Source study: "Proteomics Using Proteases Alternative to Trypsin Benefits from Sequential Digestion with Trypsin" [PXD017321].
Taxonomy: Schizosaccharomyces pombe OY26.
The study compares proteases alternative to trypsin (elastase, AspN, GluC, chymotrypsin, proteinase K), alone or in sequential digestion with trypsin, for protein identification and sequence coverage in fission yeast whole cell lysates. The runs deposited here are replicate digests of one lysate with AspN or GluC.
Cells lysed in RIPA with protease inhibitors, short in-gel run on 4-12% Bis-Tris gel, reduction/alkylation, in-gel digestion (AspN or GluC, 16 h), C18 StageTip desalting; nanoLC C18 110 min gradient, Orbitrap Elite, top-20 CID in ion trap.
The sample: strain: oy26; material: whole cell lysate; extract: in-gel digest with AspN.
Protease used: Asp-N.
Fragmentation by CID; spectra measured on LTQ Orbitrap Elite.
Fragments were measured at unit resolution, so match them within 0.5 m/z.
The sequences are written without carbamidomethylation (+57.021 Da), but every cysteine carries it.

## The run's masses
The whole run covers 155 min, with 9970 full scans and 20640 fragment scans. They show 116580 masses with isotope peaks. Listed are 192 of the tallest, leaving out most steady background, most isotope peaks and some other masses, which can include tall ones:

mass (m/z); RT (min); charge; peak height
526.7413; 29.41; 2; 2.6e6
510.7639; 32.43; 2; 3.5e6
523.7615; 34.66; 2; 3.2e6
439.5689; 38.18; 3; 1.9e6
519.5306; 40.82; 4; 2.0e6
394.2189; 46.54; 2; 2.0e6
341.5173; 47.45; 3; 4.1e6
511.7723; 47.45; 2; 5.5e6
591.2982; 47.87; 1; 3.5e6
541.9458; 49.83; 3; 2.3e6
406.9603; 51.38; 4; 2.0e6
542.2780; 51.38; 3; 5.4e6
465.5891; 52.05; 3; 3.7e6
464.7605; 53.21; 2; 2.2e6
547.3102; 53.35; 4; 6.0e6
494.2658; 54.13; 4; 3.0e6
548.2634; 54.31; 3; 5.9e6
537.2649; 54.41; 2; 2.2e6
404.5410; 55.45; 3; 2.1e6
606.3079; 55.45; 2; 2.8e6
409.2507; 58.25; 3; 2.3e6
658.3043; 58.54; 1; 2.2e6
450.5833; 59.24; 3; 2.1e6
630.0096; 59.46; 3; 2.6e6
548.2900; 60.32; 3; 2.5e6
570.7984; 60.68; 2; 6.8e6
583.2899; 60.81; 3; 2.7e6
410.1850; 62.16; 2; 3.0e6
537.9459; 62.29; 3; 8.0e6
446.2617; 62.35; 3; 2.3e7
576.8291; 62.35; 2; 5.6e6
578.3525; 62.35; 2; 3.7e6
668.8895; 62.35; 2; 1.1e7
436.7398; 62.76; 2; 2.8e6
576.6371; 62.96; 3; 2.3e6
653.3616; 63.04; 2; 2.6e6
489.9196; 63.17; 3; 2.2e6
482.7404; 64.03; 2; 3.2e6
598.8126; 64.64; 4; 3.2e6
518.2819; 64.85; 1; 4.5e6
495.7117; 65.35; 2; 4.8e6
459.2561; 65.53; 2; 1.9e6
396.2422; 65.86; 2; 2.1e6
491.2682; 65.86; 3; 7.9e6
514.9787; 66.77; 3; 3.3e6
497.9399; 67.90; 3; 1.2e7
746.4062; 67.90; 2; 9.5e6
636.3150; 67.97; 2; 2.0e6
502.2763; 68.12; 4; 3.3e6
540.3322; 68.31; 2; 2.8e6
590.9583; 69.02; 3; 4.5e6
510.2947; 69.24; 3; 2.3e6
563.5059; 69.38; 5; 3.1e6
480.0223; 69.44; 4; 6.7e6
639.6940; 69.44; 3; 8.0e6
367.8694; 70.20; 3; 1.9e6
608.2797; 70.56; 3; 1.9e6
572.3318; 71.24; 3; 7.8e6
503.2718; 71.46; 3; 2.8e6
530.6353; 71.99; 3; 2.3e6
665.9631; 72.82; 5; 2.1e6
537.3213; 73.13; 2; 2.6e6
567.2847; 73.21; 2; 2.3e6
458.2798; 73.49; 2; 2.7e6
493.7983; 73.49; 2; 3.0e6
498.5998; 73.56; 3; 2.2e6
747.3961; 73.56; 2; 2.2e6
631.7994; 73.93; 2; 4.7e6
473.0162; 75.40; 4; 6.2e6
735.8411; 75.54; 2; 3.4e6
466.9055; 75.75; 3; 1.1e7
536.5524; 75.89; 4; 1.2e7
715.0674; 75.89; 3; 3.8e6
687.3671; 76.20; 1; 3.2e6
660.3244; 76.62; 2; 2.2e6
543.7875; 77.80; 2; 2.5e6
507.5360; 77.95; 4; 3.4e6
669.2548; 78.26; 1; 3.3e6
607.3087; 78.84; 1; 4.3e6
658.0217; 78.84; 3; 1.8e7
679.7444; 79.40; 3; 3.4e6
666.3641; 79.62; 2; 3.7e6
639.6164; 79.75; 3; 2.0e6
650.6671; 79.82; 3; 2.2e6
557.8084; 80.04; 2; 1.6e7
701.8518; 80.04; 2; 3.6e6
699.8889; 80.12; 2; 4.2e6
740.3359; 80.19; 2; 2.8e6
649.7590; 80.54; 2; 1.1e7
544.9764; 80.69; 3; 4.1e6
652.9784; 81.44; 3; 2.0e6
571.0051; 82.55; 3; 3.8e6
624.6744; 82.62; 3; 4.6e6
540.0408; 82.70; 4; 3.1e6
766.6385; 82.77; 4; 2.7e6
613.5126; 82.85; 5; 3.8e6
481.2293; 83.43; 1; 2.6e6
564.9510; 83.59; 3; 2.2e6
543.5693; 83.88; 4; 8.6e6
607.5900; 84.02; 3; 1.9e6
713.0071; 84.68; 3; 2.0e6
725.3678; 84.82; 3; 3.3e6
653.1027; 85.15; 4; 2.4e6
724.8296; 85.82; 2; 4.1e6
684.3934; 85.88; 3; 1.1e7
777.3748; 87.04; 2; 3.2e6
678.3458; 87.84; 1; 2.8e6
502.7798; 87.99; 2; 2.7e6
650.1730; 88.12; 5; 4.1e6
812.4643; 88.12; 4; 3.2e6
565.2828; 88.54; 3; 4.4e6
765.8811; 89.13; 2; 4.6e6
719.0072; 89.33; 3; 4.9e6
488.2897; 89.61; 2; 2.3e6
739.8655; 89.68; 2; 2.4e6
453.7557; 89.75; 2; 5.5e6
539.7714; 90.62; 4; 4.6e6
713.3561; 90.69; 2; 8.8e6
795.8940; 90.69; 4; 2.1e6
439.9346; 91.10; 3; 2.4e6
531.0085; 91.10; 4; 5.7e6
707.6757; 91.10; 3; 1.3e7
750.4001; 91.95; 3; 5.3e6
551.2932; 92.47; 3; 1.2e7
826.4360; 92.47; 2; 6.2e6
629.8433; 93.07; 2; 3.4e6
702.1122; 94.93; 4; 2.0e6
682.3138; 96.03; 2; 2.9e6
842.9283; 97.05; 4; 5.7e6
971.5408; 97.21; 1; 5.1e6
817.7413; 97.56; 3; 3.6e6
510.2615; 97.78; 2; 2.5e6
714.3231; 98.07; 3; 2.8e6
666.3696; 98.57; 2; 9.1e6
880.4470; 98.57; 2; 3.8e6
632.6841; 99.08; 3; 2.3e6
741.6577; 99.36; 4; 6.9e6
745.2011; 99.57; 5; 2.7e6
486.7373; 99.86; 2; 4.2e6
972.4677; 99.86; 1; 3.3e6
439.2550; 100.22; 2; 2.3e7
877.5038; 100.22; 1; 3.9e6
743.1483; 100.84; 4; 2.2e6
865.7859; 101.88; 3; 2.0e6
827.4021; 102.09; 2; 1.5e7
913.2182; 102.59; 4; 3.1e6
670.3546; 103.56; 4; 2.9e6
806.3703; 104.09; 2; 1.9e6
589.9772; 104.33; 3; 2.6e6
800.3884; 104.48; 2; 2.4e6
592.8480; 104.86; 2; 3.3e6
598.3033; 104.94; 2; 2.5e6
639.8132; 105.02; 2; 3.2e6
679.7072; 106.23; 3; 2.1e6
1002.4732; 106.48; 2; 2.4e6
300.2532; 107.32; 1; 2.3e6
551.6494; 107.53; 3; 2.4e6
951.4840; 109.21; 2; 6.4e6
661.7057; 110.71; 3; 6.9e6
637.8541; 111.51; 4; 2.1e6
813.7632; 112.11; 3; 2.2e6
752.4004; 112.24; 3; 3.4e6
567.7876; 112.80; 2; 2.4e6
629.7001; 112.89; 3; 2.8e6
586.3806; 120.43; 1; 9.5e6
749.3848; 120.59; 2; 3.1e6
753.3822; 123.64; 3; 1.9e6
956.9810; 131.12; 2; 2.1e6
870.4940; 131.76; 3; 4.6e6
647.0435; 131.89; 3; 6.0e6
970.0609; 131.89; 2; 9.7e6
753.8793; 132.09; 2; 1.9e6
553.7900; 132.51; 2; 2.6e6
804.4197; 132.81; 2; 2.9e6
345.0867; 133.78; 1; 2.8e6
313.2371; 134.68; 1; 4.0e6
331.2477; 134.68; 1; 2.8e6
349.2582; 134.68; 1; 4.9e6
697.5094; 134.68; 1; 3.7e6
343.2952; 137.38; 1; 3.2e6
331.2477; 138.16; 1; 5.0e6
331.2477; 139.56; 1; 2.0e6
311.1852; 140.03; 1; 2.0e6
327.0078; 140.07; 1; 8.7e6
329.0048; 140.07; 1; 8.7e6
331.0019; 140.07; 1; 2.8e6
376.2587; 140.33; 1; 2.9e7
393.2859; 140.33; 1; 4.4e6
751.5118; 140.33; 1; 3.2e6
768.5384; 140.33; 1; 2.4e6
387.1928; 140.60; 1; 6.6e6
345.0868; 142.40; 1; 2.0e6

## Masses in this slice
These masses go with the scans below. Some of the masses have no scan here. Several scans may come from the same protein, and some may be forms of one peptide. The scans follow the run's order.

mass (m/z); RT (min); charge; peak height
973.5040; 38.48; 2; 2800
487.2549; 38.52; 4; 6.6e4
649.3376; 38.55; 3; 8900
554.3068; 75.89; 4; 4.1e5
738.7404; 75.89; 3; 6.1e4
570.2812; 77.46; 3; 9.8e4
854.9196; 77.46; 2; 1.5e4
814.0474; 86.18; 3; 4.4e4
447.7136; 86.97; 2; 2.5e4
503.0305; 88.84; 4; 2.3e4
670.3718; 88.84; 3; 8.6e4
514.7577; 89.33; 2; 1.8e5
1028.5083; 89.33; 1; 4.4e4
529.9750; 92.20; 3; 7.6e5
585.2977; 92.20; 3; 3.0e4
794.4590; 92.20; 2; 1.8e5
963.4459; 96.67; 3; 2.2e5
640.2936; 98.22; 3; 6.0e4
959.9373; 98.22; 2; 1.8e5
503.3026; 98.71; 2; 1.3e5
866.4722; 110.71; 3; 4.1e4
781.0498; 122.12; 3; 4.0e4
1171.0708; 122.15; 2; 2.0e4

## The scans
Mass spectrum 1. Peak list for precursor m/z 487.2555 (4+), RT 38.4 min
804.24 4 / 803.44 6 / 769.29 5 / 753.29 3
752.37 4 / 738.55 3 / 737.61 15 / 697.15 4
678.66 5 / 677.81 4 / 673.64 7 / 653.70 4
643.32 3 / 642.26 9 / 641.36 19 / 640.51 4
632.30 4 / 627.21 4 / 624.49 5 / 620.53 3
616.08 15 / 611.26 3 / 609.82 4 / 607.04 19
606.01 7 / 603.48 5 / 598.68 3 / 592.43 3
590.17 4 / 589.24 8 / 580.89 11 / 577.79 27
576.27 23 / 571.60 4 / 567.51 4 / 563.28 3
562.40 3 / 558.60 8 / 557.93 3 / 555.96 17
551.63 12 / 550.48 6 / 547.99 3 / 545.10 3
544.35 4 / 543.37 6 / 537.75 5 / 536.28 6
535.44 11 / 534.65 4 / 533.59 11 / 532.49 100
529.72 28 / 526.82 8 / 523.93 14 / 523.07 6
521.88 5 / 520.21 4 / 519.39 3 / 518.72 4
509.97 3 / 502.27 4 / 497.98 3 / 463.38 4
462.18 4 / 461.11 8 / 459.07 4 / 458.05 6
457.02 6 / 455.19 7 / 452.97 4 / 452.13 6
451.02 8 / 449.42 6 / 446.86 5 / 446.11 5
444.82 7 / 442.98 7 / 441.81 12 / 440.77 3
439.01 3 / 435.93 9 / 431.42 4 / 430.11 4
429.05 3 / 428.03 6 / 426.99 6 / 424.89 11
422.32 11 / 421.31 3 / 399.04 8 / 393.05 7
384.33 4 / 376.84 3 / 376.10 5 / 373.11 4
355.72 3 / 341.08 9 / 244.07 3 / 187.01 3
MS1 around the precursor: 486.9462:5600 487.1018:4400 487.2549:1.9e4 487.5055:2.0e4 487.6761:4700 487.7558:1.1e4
Leading candidate: TDKKPEVEHLQGENPPK (near certain)
Source protein: Cell division cycle protein 48 (cdc48, Q9P3A7)
Assignments: 244.07 = y2+; 341.08 = y3+; 641.36 = y6+; 769.29 = y7+; 441.81 = y8++; 532.49 = b9++; 589.24 = b10++; 523.93 = b9-H2O++; 737.61 = y13++ or b13-H2O++; 642.26 = y6+ iso1

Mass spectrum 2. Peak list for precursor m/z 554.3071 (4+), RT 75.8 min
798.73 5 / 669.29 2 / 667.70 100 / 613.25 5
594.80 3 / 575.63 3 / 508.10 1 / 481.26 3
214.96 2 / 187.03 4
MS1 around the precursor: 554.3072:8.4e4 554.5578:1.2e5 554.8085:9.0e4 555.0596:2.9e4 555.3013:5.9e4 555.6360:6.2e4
Leading candidate: DVYLKPYFVEAYRPIRKG (very likely)
Source protein: Cell division cycle protein 48 (cdc48, Q9P3A7)
Assignments: 481.26 = y8++; 594.80 = y10++; 798.73 = y13++; 667.70 = y16+++; 214.96 = b2+

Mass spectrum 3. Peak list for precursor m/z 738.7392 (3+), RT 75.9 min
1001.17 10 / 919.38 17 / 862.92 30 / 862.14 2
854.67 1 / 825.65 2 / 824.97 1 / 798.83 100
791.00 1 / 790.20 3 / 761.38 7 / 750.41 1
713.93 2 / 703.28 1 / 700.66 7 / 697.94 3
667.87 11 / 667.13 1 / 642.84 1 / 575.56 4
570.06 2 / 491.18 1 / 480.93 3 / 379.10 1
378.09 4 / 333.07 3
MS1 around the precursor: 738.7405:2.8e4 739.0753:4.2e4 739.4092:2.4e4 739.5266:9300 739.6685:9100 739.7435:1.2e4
Leading candidate: DVYLKPYFVEAYRPIRKG (very likely)
Source protein: Cell division cycle protein 48 (cdc48, Q9P3A7)
Assignments: 480.93 = y8++; 798.83 = y13++; 862.92 = y14++; 700.66 = y17+++; 378.09 = b3+; 713.93 = b17+++; 379.10 = b3+ iso1

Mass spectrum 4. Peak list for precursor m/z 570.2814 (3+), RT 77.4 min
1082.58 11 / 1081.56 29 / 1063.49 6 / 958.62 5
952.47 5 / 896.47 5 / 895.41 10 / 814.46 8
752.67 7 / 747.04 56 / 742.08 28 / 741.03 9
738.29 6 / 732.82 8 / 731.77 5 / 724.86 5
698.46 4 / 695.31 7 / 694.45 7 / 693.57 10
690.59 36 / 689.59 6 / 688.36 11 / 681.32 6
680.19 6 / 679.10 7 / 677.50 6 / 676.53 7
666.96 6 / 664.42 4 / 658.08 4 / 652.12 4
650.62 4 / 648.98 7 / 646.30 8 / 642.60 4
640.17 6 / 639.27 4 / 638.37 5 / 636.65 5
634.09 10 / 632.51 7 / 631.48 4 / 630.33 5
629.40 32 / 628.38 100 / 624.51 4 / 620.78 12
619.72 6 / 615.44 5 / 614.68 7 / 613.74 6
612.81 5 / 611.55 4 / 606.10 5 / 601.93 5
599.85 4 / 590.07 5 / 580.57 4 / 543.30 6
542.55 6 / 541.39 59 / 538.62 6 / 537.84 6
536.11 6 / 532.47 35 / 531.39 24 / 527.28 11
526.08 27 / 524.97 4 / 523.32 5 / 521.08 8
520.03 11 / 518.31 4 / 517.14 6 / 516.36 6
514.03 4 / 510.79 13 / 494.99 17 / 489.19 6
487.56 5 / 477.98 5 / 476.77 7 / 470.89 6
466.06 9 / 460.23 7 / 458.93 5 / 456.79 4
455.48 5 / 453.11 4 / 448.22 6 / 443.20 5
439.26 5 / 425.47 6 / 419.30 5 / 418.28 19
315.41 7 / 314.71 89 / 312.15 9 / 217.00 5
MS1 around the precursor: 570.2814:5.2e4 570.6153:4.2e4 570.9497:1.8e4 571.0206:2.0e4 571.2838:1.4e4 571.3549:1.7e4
Leading candidate: DTIIHWEGEPINRE (near certain)
Source protein: Cell division cycle protein 48 (cdc48, Q9P3A7)
Assignments: 418.28 = y3+; 531.39 = y4+; 628.38 = y5+; 314.71 = y5++; 814.46 = y7+; 634.09 = y10++; 690.59 = y11++; 747.04 = y12++; 443.20 = b4+; 895.41 = b7+; 952.47 = b8+; 1081.56 = b9+; 541.39 = b9++; 312.15 = b3-H2O+; 419.30 = y3+ iso1; 629.40 = y5+ iso1; 896.47 = b7+ iso1; 1082.58 = b9+ iso1

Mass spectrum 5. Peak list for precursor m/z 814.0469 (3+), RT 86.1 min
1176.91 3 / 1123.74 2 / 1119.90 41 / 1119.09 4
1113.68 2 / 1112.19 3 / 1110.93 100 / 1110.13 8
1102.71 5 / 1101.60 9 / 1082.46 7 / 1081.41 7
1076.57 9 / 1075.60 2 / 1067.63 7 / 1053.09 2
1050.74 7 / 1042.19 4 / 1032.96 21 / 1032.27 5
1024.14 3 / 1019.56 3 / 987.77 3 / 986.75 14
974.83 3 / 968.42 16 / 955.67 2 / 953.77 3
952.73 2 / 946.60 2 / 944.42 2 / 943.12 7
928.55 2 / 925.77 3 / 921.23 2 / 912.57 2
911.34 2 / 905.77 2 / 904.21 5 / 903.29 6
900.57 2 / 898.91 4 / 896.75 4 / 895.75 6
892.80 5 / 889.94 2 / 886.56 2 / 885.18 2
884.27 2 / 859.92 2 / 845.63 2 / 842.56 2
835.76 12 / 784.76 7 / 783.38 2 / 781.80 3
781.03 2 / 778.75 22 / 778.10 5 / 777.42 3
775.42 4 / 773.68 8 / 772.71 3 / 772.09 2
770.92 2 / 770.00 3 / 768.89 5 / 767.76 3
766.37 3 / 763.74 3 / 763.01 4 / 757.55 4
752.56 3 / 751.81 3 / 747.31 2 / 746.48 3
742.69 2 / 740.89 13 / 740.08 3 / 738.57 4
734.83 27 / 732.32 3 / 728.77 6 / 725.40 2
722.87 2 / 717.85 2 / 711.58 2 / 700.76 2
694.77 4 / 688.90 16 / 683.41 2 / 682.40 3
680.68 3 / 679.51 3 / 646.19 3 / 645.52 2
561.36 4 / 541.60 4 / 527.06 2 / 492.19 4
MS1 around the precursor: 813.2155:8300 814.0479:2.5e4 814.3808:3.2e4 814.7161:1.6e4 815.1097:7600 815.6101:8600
Leading candidate: DTIIHWEGEPINREDEESSLA (near certain)
Source protein: Cell division cycle protein 48 (cdc48, Q9P3A7)
Assignments: 766.37 = b6+; 1081.41 = b9+; 968.42 = b16++; 1032.96 = b17++; 688.90 = b17+++; 1119.90 = b19++; 740.89 = b19-H2O+++; 1110.93 = b19-H2O++ or b19-NH3++

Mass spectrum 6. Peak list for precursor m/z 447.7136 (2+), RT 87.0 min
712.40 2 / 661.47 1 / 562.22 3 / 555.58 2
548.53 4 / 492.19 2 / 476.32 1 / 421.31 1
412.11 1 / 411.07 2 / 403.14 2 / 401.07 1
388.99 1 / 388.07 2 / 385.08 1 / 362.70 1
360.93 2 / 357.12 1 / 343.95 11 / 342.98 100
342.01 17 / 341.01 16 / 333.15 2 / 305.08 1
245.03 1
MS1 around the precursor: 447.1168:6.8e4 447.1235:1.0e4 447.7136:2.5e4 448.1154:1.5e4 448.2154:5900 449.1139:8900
Leading candidate: DEFGIVSQ (long shot)
Source protein: Cell division cycle protein 48 (cdc48, Q9P3A7), if the peptide is right
Assignments: 333.15 = y3+; 562.22 = b5+

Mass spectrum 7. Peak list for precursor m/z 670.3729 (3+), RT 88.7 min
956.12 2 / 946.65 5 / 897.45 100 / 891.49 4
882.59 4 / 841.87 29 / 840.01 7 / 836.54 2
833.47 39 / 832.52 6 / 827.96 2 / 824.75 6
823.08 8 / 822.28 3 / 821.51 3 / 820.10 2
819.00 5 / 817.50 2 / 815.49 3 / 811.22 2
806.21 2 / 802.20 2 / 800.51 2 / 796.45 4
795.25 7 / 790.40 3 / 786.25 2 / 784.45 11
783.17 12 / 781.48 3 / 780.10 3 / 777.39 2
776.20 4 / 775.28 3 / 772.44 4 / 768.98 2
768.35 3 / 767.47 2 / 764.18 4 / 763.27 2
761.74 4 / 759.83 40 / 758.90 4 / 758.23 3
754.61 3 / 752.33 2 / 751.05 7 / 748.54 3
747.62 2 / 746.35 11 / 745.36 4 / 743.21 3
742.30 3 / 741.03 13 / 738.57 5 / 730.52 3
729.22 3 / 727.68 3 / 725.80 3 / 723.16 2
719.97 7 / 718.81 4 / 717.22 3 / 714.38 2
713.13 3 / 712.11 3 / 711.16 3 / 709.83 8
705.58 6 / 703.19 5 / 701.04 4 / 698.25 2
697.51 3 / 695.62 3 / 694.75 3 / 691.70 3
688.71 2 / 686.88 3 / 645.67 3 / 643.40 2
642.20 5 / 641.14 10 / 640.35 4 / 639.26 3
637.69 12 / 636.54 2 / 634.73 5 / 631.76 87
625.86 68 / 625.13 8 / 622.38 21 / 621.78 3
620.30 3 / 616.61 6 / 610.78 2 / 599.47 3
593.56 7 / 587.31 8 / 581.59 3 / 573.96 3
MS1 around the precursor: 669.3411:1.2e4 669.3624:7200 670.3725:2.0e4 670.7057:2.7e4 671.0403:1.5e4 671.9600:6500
Leading candidate: DLFVVRGSMRQVEFKVV (very likely)
Source protein: Cell division cycle protein 48 (cdc48, Q9P3A7)
Assignments: 759.83 = b13++; 897.45 = b15++

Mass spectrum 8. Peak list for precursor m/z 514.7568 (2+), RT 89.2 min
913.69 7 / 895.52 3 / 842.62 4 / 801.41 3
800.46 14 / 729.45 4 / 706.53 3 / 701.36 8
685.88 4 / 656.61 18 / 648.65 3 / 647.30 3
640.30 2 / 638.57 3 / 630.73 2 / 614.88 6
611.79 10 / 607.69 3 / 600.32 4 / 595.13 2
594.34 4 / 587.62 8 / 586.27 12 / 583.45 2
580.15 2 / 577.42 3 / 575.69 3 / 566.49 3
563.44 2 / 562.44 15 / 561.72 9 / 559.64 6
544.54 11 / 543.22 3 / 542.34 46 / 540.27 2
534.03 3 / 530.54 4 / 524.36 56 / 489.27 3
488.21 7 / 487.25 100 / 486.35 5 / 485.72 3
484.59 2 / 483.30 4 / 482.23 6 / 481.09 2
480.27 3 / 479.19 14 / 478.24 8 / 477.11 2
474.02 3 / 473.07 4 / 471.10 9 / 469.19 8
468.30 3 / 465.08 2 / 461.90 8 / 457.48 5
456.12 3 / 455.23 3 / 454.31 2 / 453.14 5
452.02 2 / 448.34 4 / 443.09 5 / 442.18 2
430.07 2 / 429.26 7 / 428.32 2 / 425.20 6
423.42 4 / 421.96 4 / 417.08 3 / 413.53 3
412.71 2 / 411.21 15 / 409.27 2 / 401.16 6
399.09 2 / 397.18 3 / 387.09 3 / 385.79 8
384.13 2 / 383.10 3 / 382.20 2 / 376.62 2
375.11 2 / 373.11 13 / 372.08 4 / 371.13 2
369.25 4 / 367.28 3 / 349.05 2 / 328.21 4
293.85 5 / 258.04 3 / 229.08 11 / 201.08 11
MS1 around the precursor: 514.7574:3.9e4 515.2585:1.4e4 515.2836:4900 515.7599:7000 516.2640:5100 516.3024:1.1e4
Leading candidate: DIVTINPCP (near certain)
Source protein: Cell division cycle protein 48 (cdc48, Q9P3A7)
Assignments: 373.11 = y3+; 487.25 = y4+; 600.32 = y5+; 701.36 = y6+; 800.46 = y7+; 229.08 = b2+; 328.21 = b3+; 429.26 = b4+; 542.34 = b5+; 469.19 = y4-H2O+; 411.21 = b4-H2O+; 524.36 = b5-H2O+; 201.08 = a2+; 430.07 = b4+ iso1; 488.21 = y4+ iso1; 543.22 = b5+ iso1; 801.41 = y7+ iso1

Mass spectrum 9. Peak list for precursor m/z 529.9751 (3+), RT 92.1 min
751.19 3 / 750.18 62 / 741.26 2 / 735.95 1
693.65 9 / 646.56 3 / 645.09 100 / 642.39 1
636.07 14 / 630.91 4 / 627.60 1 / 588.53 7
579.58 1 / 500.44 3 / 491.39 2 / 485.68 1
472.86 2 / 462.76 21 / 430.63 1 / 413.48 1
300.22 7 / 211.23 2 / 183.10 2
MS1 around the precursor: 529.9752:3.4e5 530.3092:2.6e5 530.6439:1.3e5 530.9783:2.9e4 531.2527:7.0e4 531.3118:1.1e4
Leading candidate: DIKYAERISVLPLA (very likely)
Source protein: Cell division cycle protein 48 (cdc48, Q9P3A7)
Assignments: 300.22 = y3+; 588.53 = b10++; 645.09 = b11++; 693.65 = b12++; 462.76 = b12+++; 750.18 = b13++; 500.44 = b13+++; 211.23 = b2-H2O+; 636.07 = b11-H2O++

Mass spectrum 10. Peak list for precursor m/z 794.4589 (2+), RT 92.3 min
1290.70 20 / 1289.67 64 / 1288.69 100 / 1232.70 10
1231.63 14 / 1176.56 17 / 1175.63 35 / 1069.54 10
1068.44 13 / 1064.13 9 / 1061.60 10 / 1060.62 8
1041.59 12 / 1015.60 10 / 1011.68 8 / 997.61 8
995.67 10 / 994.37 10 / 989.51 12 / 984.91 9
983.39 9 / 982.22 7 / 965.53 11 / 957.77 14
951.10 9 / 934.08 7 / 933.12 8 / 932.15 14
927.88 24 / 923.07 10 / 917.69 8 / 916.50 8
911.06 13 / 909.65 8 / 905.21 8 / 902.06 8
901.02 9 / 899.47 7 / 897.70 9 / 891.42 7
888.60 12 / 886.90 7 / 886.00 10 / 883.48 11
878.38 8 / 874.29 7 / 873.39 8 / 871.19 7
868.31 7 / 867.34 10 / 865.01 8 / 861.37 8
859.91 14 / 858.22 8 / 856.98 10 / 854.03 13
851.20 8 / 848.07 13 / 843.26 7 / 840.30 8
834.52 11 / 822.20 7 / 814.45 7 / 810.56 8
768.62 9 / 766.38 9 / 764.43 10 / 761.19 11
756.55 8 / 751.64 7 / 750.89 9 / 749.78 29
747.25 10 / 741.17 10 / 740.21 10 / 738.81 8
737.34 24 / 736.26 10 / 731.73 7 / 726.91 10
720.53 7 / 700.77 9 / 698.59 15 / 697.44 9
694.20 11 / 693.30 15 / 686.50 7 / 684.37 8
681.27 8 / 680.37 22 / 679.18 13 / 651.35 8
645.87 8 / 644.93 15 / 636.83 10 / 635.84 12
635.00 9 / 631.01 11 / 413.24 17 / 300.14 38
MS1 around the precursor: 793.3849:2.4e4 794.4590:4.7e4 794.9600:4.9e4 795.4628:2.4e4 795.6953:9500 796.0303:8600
Leading candidate: DIKYAERISVLPLA (near certain)
Source protein: Cell division cycle protein 48 (cdc48, Q9P3A7)
Assignments: 300.14 = y3+; 413.24 = y4+; 997.61 = y9+; 1231.63 = y11+; 680.37 = y12++; 989.51 = b8+; 1175.63 = b10+; 1288.69 = b11+; 1176.56 = b10+ iso1; 1232.70 = y11+ iso1; 1289.67 = b11+ iso1

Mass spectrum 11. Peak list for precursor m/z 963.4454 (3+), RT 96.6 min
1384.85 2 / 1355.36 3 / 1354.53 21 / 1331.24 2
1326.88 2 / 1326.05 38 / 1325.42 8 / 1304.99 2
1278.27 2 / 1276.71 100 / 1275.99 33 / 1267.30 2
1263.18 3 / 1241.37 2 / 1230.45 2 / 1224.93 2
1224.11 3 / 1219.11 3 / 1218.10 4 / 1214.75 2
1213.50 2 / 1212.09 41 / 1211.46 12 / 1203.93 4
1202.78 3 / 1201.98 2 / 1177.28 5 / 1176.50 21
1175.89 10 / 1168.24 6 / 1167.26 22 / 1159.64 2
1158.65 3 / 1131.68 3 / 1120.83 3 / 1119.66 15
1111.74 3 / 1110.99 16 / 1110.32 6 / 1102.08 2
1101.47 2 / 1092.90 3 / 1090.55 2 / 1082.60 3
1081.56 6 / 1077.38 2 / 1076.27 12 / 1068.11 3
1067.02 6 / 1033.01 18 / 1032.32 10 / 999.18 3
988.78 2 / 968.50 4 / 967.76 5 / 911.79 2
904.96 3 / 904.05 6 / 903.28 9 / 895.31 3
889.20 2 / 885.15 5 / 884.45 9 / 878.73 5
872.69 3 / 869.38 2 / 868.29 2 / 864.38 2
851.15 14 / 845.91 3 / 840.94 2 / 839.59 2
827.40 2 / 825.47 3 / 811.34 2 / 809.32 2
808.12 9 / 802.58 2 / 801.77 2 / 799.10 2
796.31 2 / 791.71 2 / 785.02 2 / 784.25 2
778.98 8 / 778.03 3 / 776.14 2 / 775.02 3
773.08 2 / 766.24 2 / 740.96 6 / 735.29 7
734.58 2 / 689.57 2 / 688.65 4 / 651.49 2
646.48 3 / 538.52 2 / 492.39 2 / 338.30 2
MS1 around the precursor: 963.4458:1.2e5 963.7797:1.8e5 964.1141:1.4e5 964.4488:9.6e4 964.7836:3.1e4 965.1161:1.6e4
Leading candidate: DTIIHWEGEPINREDEESSLAEVGY (near certain)
Source protein: Cell division cycle protein 48 (cdc48, Q9P3A7)
Assignments: 338.30 = y3+; 825.47 = y8+; 1081.56 = b9+; 845.91 = b14++; 1032.32 = b17++; 1076.27 = b18++; 1119.66 = b19++; 1176.50 = b20++; 1211.46 = b21++; 808.12 = b21+++; 1275.99 = b22++; 851.15 = b22+++; 1326.05 = b23++; 884.45 = b23+++; 1354.53 = b24++; 1167.26 = b20-H2O++; 903.28 = b15++ or b24+++; 1110.99 = b19-NH3++ or b19-H2O++; 1082.60 = b9+ iso1

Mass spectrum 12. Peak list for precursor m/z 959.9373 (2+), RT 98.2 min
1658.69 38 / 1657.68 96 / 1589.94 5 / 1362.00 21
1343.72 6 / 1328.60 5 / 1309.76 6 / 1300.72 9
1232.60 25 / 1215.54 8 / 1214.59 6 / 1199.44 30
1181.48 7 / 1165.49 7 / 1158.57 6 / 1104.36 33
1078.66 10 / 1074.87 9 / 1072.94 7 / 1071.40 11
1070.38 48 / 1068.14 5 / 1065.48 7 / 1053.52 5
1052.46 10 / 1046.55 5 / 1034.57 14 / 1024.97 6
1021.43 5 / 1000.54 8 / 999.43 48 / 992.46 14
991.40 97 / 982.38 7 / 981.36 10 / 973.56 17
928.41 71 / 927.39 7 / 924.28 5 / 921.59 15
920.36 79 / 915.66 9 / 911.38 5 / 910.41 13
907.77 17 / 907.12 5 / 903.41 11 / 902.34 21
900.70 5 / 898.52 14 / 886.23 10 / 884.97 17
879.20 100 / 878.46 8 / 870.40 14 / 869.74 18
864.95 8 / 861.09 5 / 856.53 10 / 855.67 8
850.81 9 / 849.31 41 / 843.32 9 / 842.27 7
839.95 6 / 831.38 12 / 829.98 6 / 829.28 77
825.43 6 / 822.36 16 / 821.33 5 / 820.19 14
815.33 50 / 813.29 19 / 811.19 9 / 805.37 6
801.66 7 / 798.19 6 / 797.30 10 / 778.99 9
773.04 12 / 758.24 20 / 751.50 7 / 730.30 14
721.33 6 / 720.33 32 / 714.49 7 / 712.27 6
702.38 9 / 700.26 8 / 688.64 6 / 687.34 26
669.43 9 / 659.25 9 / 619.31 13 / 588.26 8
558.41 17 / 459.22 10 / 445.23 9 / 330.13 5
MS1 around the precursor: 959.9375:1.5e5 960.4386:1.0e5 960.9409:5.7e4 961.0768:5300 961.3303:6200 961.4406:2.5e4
Leading candidate: DDVDLEQIAAETHGYVGS (near certain)
Source protein: Cell division cycle protein 48 (cdc48, Q9P3A7)
Assignments: 619.31 = y6+; 720.33 = y7+; 849.31 = y8+; 920.36 = y9+; 991.40 = y10+; 1104.36 = y11+; 1232.60 = y12+; 330.13 = b3+; 445.23 = b4+; 687.34 = b6+; 815.33 = b7+; 928.41 = b8+; 999.43 = b9+; 1070.38 = b10+; 1199.44 = b11+; 1657.68 = b15+; 829.28 = b15++; 879.20 = b16++; 702.38 = y7-H2O+; 831.38 = y8-H2O+; 1214.59 = y12-H2O+; 1215.54 = y12-NH3+; 1343.72 = y13-H2O+; 797.30 = b7-H2O+; 910.41 = b8-H2O+; 981.36 = b9-H2O+; 1052.46 = b10-H2O+; 1181.48 = b11-H2O+; 659.25 = a6+; 902.34 = y9-H2O+ or y17++; 721.33 = y7+ iso1; 992.46 = y10+ iso1; 1000.54 = b9+ iso1; 1071.40 = b10+ iso1; 1658.69 = b15+ iso1

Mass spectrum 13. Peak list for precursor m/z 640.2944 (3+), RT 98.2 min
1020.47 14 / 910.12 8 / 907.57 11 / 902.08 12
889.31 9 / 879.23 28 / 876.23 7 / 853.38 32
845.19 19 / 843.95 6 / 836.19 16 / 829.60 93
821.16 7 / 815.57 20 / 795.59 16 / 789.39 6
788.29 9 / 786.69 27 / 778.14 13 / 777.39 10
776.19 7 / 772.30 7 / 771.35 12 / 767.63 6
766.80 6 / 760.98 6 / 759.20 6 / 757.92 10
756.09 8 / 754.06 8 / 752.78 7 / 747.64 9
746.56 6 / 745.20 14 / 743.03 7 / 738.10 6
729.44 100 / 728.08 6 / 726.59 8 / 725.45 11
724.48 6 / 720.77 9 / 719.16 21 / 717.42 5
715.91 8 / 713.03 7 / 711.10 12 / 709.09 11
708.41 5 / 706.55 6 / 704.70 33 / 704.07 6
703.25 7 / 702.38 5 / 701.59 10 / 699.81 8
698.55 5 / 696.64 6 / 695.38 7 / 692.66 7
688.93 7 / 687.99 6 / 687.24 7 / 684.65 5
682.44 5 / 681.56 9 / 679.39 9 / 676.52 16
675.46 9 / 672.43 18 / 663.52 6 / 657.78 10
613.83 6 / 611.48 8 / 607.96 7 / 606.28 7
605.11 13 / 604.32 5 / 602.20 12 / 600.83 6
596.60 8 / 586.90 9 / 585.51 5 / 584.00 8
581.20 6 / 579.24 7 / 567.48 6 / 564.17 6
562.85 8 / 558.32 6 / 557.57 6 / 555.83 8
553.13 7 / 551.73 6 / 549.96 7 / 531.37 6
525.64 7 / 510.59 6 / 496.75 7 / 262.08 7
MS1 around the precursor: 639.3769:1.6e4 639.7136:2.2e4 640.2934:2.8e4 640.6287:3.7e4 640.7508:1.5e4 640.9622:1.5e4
The same neutral mass as scan 12, in a different charge state and at about the same time. Recurring here: scan 12's b6+, b15++ and b16++.
Leading candidate: DDVDLEQIAAETHGYVGS (near certain)
Source protein: Cell division cycle protein 48 (cdc48, Q9P3A7)
Assignments: 262.08 = y3+; 681.56 = y13++; 795.59 = y15++; 845.19 = y16++; 558.32 = b5+; 687.24 = b6+; 829.60 = b15++; 879.23 = b16++; 907.57 = b17++

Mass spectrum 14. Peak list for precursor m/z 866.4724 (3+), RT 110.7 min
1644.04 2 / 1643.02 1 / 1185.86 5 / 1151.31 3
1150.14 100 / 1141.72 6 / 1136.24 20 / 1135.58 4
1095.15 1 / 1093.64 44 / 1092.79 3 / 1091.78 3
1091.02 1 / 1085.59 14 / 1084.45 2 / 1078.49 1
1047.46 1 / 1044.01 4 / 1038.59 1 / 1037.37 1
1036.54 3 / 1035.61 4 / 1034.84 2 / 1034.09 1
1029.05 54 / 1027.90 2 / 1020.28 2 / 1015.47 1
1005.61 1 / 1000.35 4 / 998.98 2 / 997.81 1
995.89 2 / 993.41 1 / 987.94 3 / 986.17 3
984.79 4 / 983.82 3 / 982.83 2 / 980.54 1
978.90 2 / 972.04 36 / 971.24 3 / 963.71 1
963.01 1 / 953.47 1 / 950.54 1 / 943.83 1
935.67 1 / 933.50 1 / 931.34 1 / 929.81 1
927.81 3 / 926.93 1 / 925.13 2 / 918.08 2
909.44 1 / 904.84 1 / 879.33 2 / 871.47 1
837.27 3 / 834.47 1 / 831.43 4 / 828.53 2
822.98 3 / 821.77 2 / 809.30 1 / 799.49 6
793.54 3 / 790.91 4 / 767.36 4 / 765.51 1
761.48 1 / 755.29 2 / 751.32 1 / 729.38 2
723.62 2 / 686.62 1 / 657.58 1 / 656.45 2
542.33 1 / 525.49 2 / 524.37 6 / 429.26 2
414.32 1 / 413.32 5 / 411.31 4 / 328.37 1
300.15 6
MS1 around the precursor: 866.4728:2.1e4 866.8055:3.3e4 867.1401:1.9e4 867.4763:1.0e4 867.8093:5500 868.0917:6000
Leading candidate: DIVTINPCPDIKYAERISVLPLA (very likely)
Source protein: Cell division cycle protein 48 (cdc48, Q9P3A7)
Assignments: 413.32 = y4+; 1085.59 = y19++; 1135.58 = y20++; 1000.35 = b17++; 411.31 = b4-H2O+; 414.32 = y4+ iso1

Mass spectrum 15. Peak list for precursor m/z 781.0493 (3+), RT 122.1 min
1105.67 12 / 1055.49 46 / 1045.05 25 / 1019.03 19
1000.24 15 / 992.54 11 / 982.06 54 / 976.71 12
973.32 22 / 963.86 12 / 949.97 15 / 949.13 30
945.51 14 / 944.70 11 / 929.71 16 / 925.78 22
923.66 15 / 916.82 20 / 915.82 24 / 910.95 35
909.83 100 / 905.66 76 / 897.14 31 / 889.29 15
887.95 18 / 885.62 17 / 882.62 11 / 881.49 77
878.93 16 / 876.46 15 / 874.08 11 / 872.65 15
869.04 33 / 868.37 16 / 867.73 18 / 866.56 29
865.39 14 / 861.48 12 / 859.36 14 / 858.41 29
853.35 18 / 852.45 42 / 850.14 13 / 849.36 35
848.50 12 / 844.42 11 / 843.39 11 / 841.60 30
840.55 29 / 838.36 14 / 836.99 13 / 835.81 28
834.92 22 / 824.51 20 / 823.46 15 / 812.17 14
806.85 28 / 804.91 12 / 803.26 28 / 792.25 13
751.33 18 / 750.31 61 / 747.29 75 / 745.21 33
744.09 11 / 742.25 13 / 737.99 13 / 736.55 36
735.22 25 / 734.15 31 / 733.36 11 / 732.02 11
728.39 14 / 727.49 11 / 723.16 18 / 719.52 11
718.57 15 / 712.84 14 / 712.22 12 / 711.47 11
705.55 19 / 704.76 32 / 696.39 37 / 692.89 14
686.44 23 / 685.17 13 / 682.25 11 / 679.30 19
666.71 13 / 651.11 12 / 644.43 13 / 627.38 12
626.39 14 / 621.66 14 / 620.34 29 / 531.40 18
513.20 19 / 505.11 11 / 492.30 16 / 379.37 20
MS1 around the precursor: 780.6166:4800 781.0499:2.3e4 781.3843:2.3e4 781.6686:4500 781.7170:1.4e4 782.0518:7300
Leading candidate: DDNSVITLSSNTMETLQLFRG (near certain)
Source protein: Cell division cycle protein 48 (cdc48, Q9P3A7)
Assignments: 379.37 = y3+; 492.30 = y4+; 620.34 = y5+; 733.36 = y6+; 849.36 = y15++; 745.21 = b7+; 858.41 = b8+; 804.91 = b15++; 861.48 = b16++; 982.06 = b18++; 1055.49 = b19++; 852.45 = b16-H2O++; 945.51 = b9+ or y8-H2O+; 859.36 = b8+ iso1

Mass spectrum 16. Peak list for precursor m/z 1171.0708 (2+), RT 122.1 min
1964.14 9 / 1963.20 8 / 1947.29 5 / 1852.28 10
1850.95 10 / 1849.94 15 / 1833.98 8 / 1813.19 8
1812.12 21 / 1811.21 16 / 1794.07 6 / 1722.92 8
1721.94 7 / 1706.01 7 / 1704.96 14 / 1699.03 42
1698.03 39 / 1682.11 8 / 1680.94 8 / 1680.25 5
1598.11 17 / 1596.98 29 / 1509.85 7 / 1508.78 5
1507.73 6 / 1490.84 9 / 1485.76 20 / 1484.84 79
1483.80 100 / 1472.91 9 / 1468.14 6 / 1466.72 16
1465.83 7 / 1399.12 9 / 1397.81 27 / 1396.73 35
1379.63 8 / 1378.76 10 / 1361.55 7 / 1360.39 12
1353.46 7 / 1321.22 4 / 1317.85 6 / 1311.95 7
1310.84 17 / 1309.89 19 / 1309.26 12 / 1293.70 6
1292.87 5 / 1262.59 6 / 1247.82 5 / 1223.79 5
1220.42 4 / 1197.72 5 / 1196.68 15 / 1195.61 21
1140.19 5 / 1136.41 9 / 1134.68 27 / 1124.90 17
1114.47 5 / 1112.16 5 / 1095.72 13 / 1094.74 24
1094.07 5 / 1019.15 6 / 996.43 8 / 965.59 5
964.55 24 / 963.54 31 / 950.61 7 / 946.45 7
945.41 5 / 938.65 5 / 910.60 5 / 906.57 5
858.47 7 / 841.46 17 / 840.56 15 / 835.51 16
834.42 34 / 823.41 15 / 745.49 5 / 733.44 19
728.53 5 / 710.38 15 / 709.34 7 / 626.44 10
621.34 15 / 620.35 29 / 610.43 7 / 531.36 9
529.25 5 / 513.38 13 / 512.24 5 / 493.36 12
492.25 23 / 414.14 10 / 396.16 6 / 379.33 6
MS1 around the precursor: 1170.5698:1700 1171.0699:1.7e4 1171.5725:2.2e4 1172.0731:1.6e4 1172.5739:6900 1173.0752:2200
Same neutral mass as scan 15, in a different charge state and at about the same time. Shared peaks include that scan's b7+, b8+, y3+, y4+, y5+ and y6+.
Leading candidate: DDNSVITLSSNTMETLQLFRG (near certain)
Source protein: Cell division cycle protein 48 (cdc48, Q9P3A7)
Assignments: 379.33 = y3+; 492.25 = y4+; 620.35 = y5+; 733.44 = y6+; 834.42 = y7+; 963.54 = y8+; 1094.74 = y9+; 1195.61 = y10+; 1309.89 = y11+; 1396.73 = y12+; 1483.80 = y13+; 1596.98 = y14+; 1698.03 = y15+; 1811.21 = y16+; 531.36 = b5+; 745.49 = b7+; 858.47 = b8+; 945.41 = b9+; 1507.73 = b14+; 1721.94 = b16+; 1849.94 = b17+; 1465.83 = y13-H2O+; 1466.72 = y13-NH3+; 1680.94 = y15-NH3+; 1794.07 = y16-NH3+; 414.14 = b4-H2O+; 513.38 = b5-H2O+; 626.44 = b6-H2O+; 728.53 = b7-NH3+; 841.46 = b8-NH3+; 840.56 = b8-H2O+ or y15-H2O++; 1378.76 = b13+ or y12-H2O+; 621.34 = y5+ iso1; 835.51 = y7+ iso1; 964.55 = y8+ iso1; 1095.72 = y9+ iso1; 1196.68 = y10+ iso1; 1310.84 = y11+ iso1; 1397.81 = y12+ iso1; 1484.84 = y13+ iso1; 1508.78 = b14+ iso1; 1598.11 = y14+ iso1; 1682.11 = y15-NH3+ iso1; 1699.03 = y15+ iso1; 1722.92 = b16+ iso1; 1812.12 = y16+ iso1; 1850.95 = b17+ iso1

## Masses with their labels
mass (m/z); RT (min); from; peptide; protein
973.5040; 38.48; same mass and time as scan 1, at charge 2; TDKKPEVEHLQGENPPK; cdc48
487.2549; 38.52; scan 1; TDKKPEVEHLQGENPPK; cdc48
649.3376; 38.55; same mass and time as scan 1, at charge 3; TDKKPEVEHLQGENPPK; cdc48
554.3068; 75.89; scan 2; DVYLKPYFVEAYRPIRKG; cdc48
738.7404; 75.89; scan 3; DVYLKPYFVEAYRPIRKG; cdc48
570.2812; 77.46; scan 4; DTIIHWEGEPINRE; cdc48
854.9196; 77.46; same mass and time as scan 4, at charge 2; DTIIHWEGEPINRE; cdc48
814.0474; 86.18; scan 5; DTIIHWEGEPINREDEESSLA; cdc48
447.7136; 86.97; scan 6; DEFGIVSQ (only a guess); cdc48, if the peptide is right
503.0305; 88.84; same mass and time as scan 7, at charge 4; DLFVVRGSMRQVEFKVV; cdc48
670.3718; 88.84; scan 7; DLFVVRGSMRQVEFKVV; cdc48
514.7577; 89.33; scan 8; DIVTINPCP; cdc48
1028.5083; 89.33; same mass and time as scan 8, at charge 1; DIVTINPCP; cdc48
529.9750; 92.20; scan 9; DIKYAERISVLPLA; cdc48
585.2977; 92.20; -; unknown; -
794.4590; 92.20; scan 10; DIKYAERISVLPLA; cdc48
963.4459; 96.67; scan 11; DTIIHWEGEPINREDEESSLAEVGY; cdc48
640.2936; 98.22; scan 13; DDVDLEQIAAETHGYVGS; cdc48
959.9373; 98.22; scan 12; DDVDLEQIAAETHGYVGS; cdc48
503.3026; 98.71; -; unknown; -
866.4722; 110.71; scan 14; DIVTINPCPDIKYAERISVLPLA; cdc48
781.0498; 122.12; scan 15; DDNSVITLSSNTMETLQLFRG; cdc48
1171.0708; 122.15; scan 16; DDNSVITLSSNTMETLQLFRG; cdc48

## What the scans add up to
- Scans 1, 2, 3, 4, 5, 7, 8, 9, 10, 11, 12, 13, 14, 15 and 16: 11 peptides of Cell division cycle protein 48 (cdc48, Q9P3A7). These scans cover residues 8-24, 54-74, 118-140, 152-186, 199-223 and 412-429 of its 815 residues. Scan 6 may belong here too.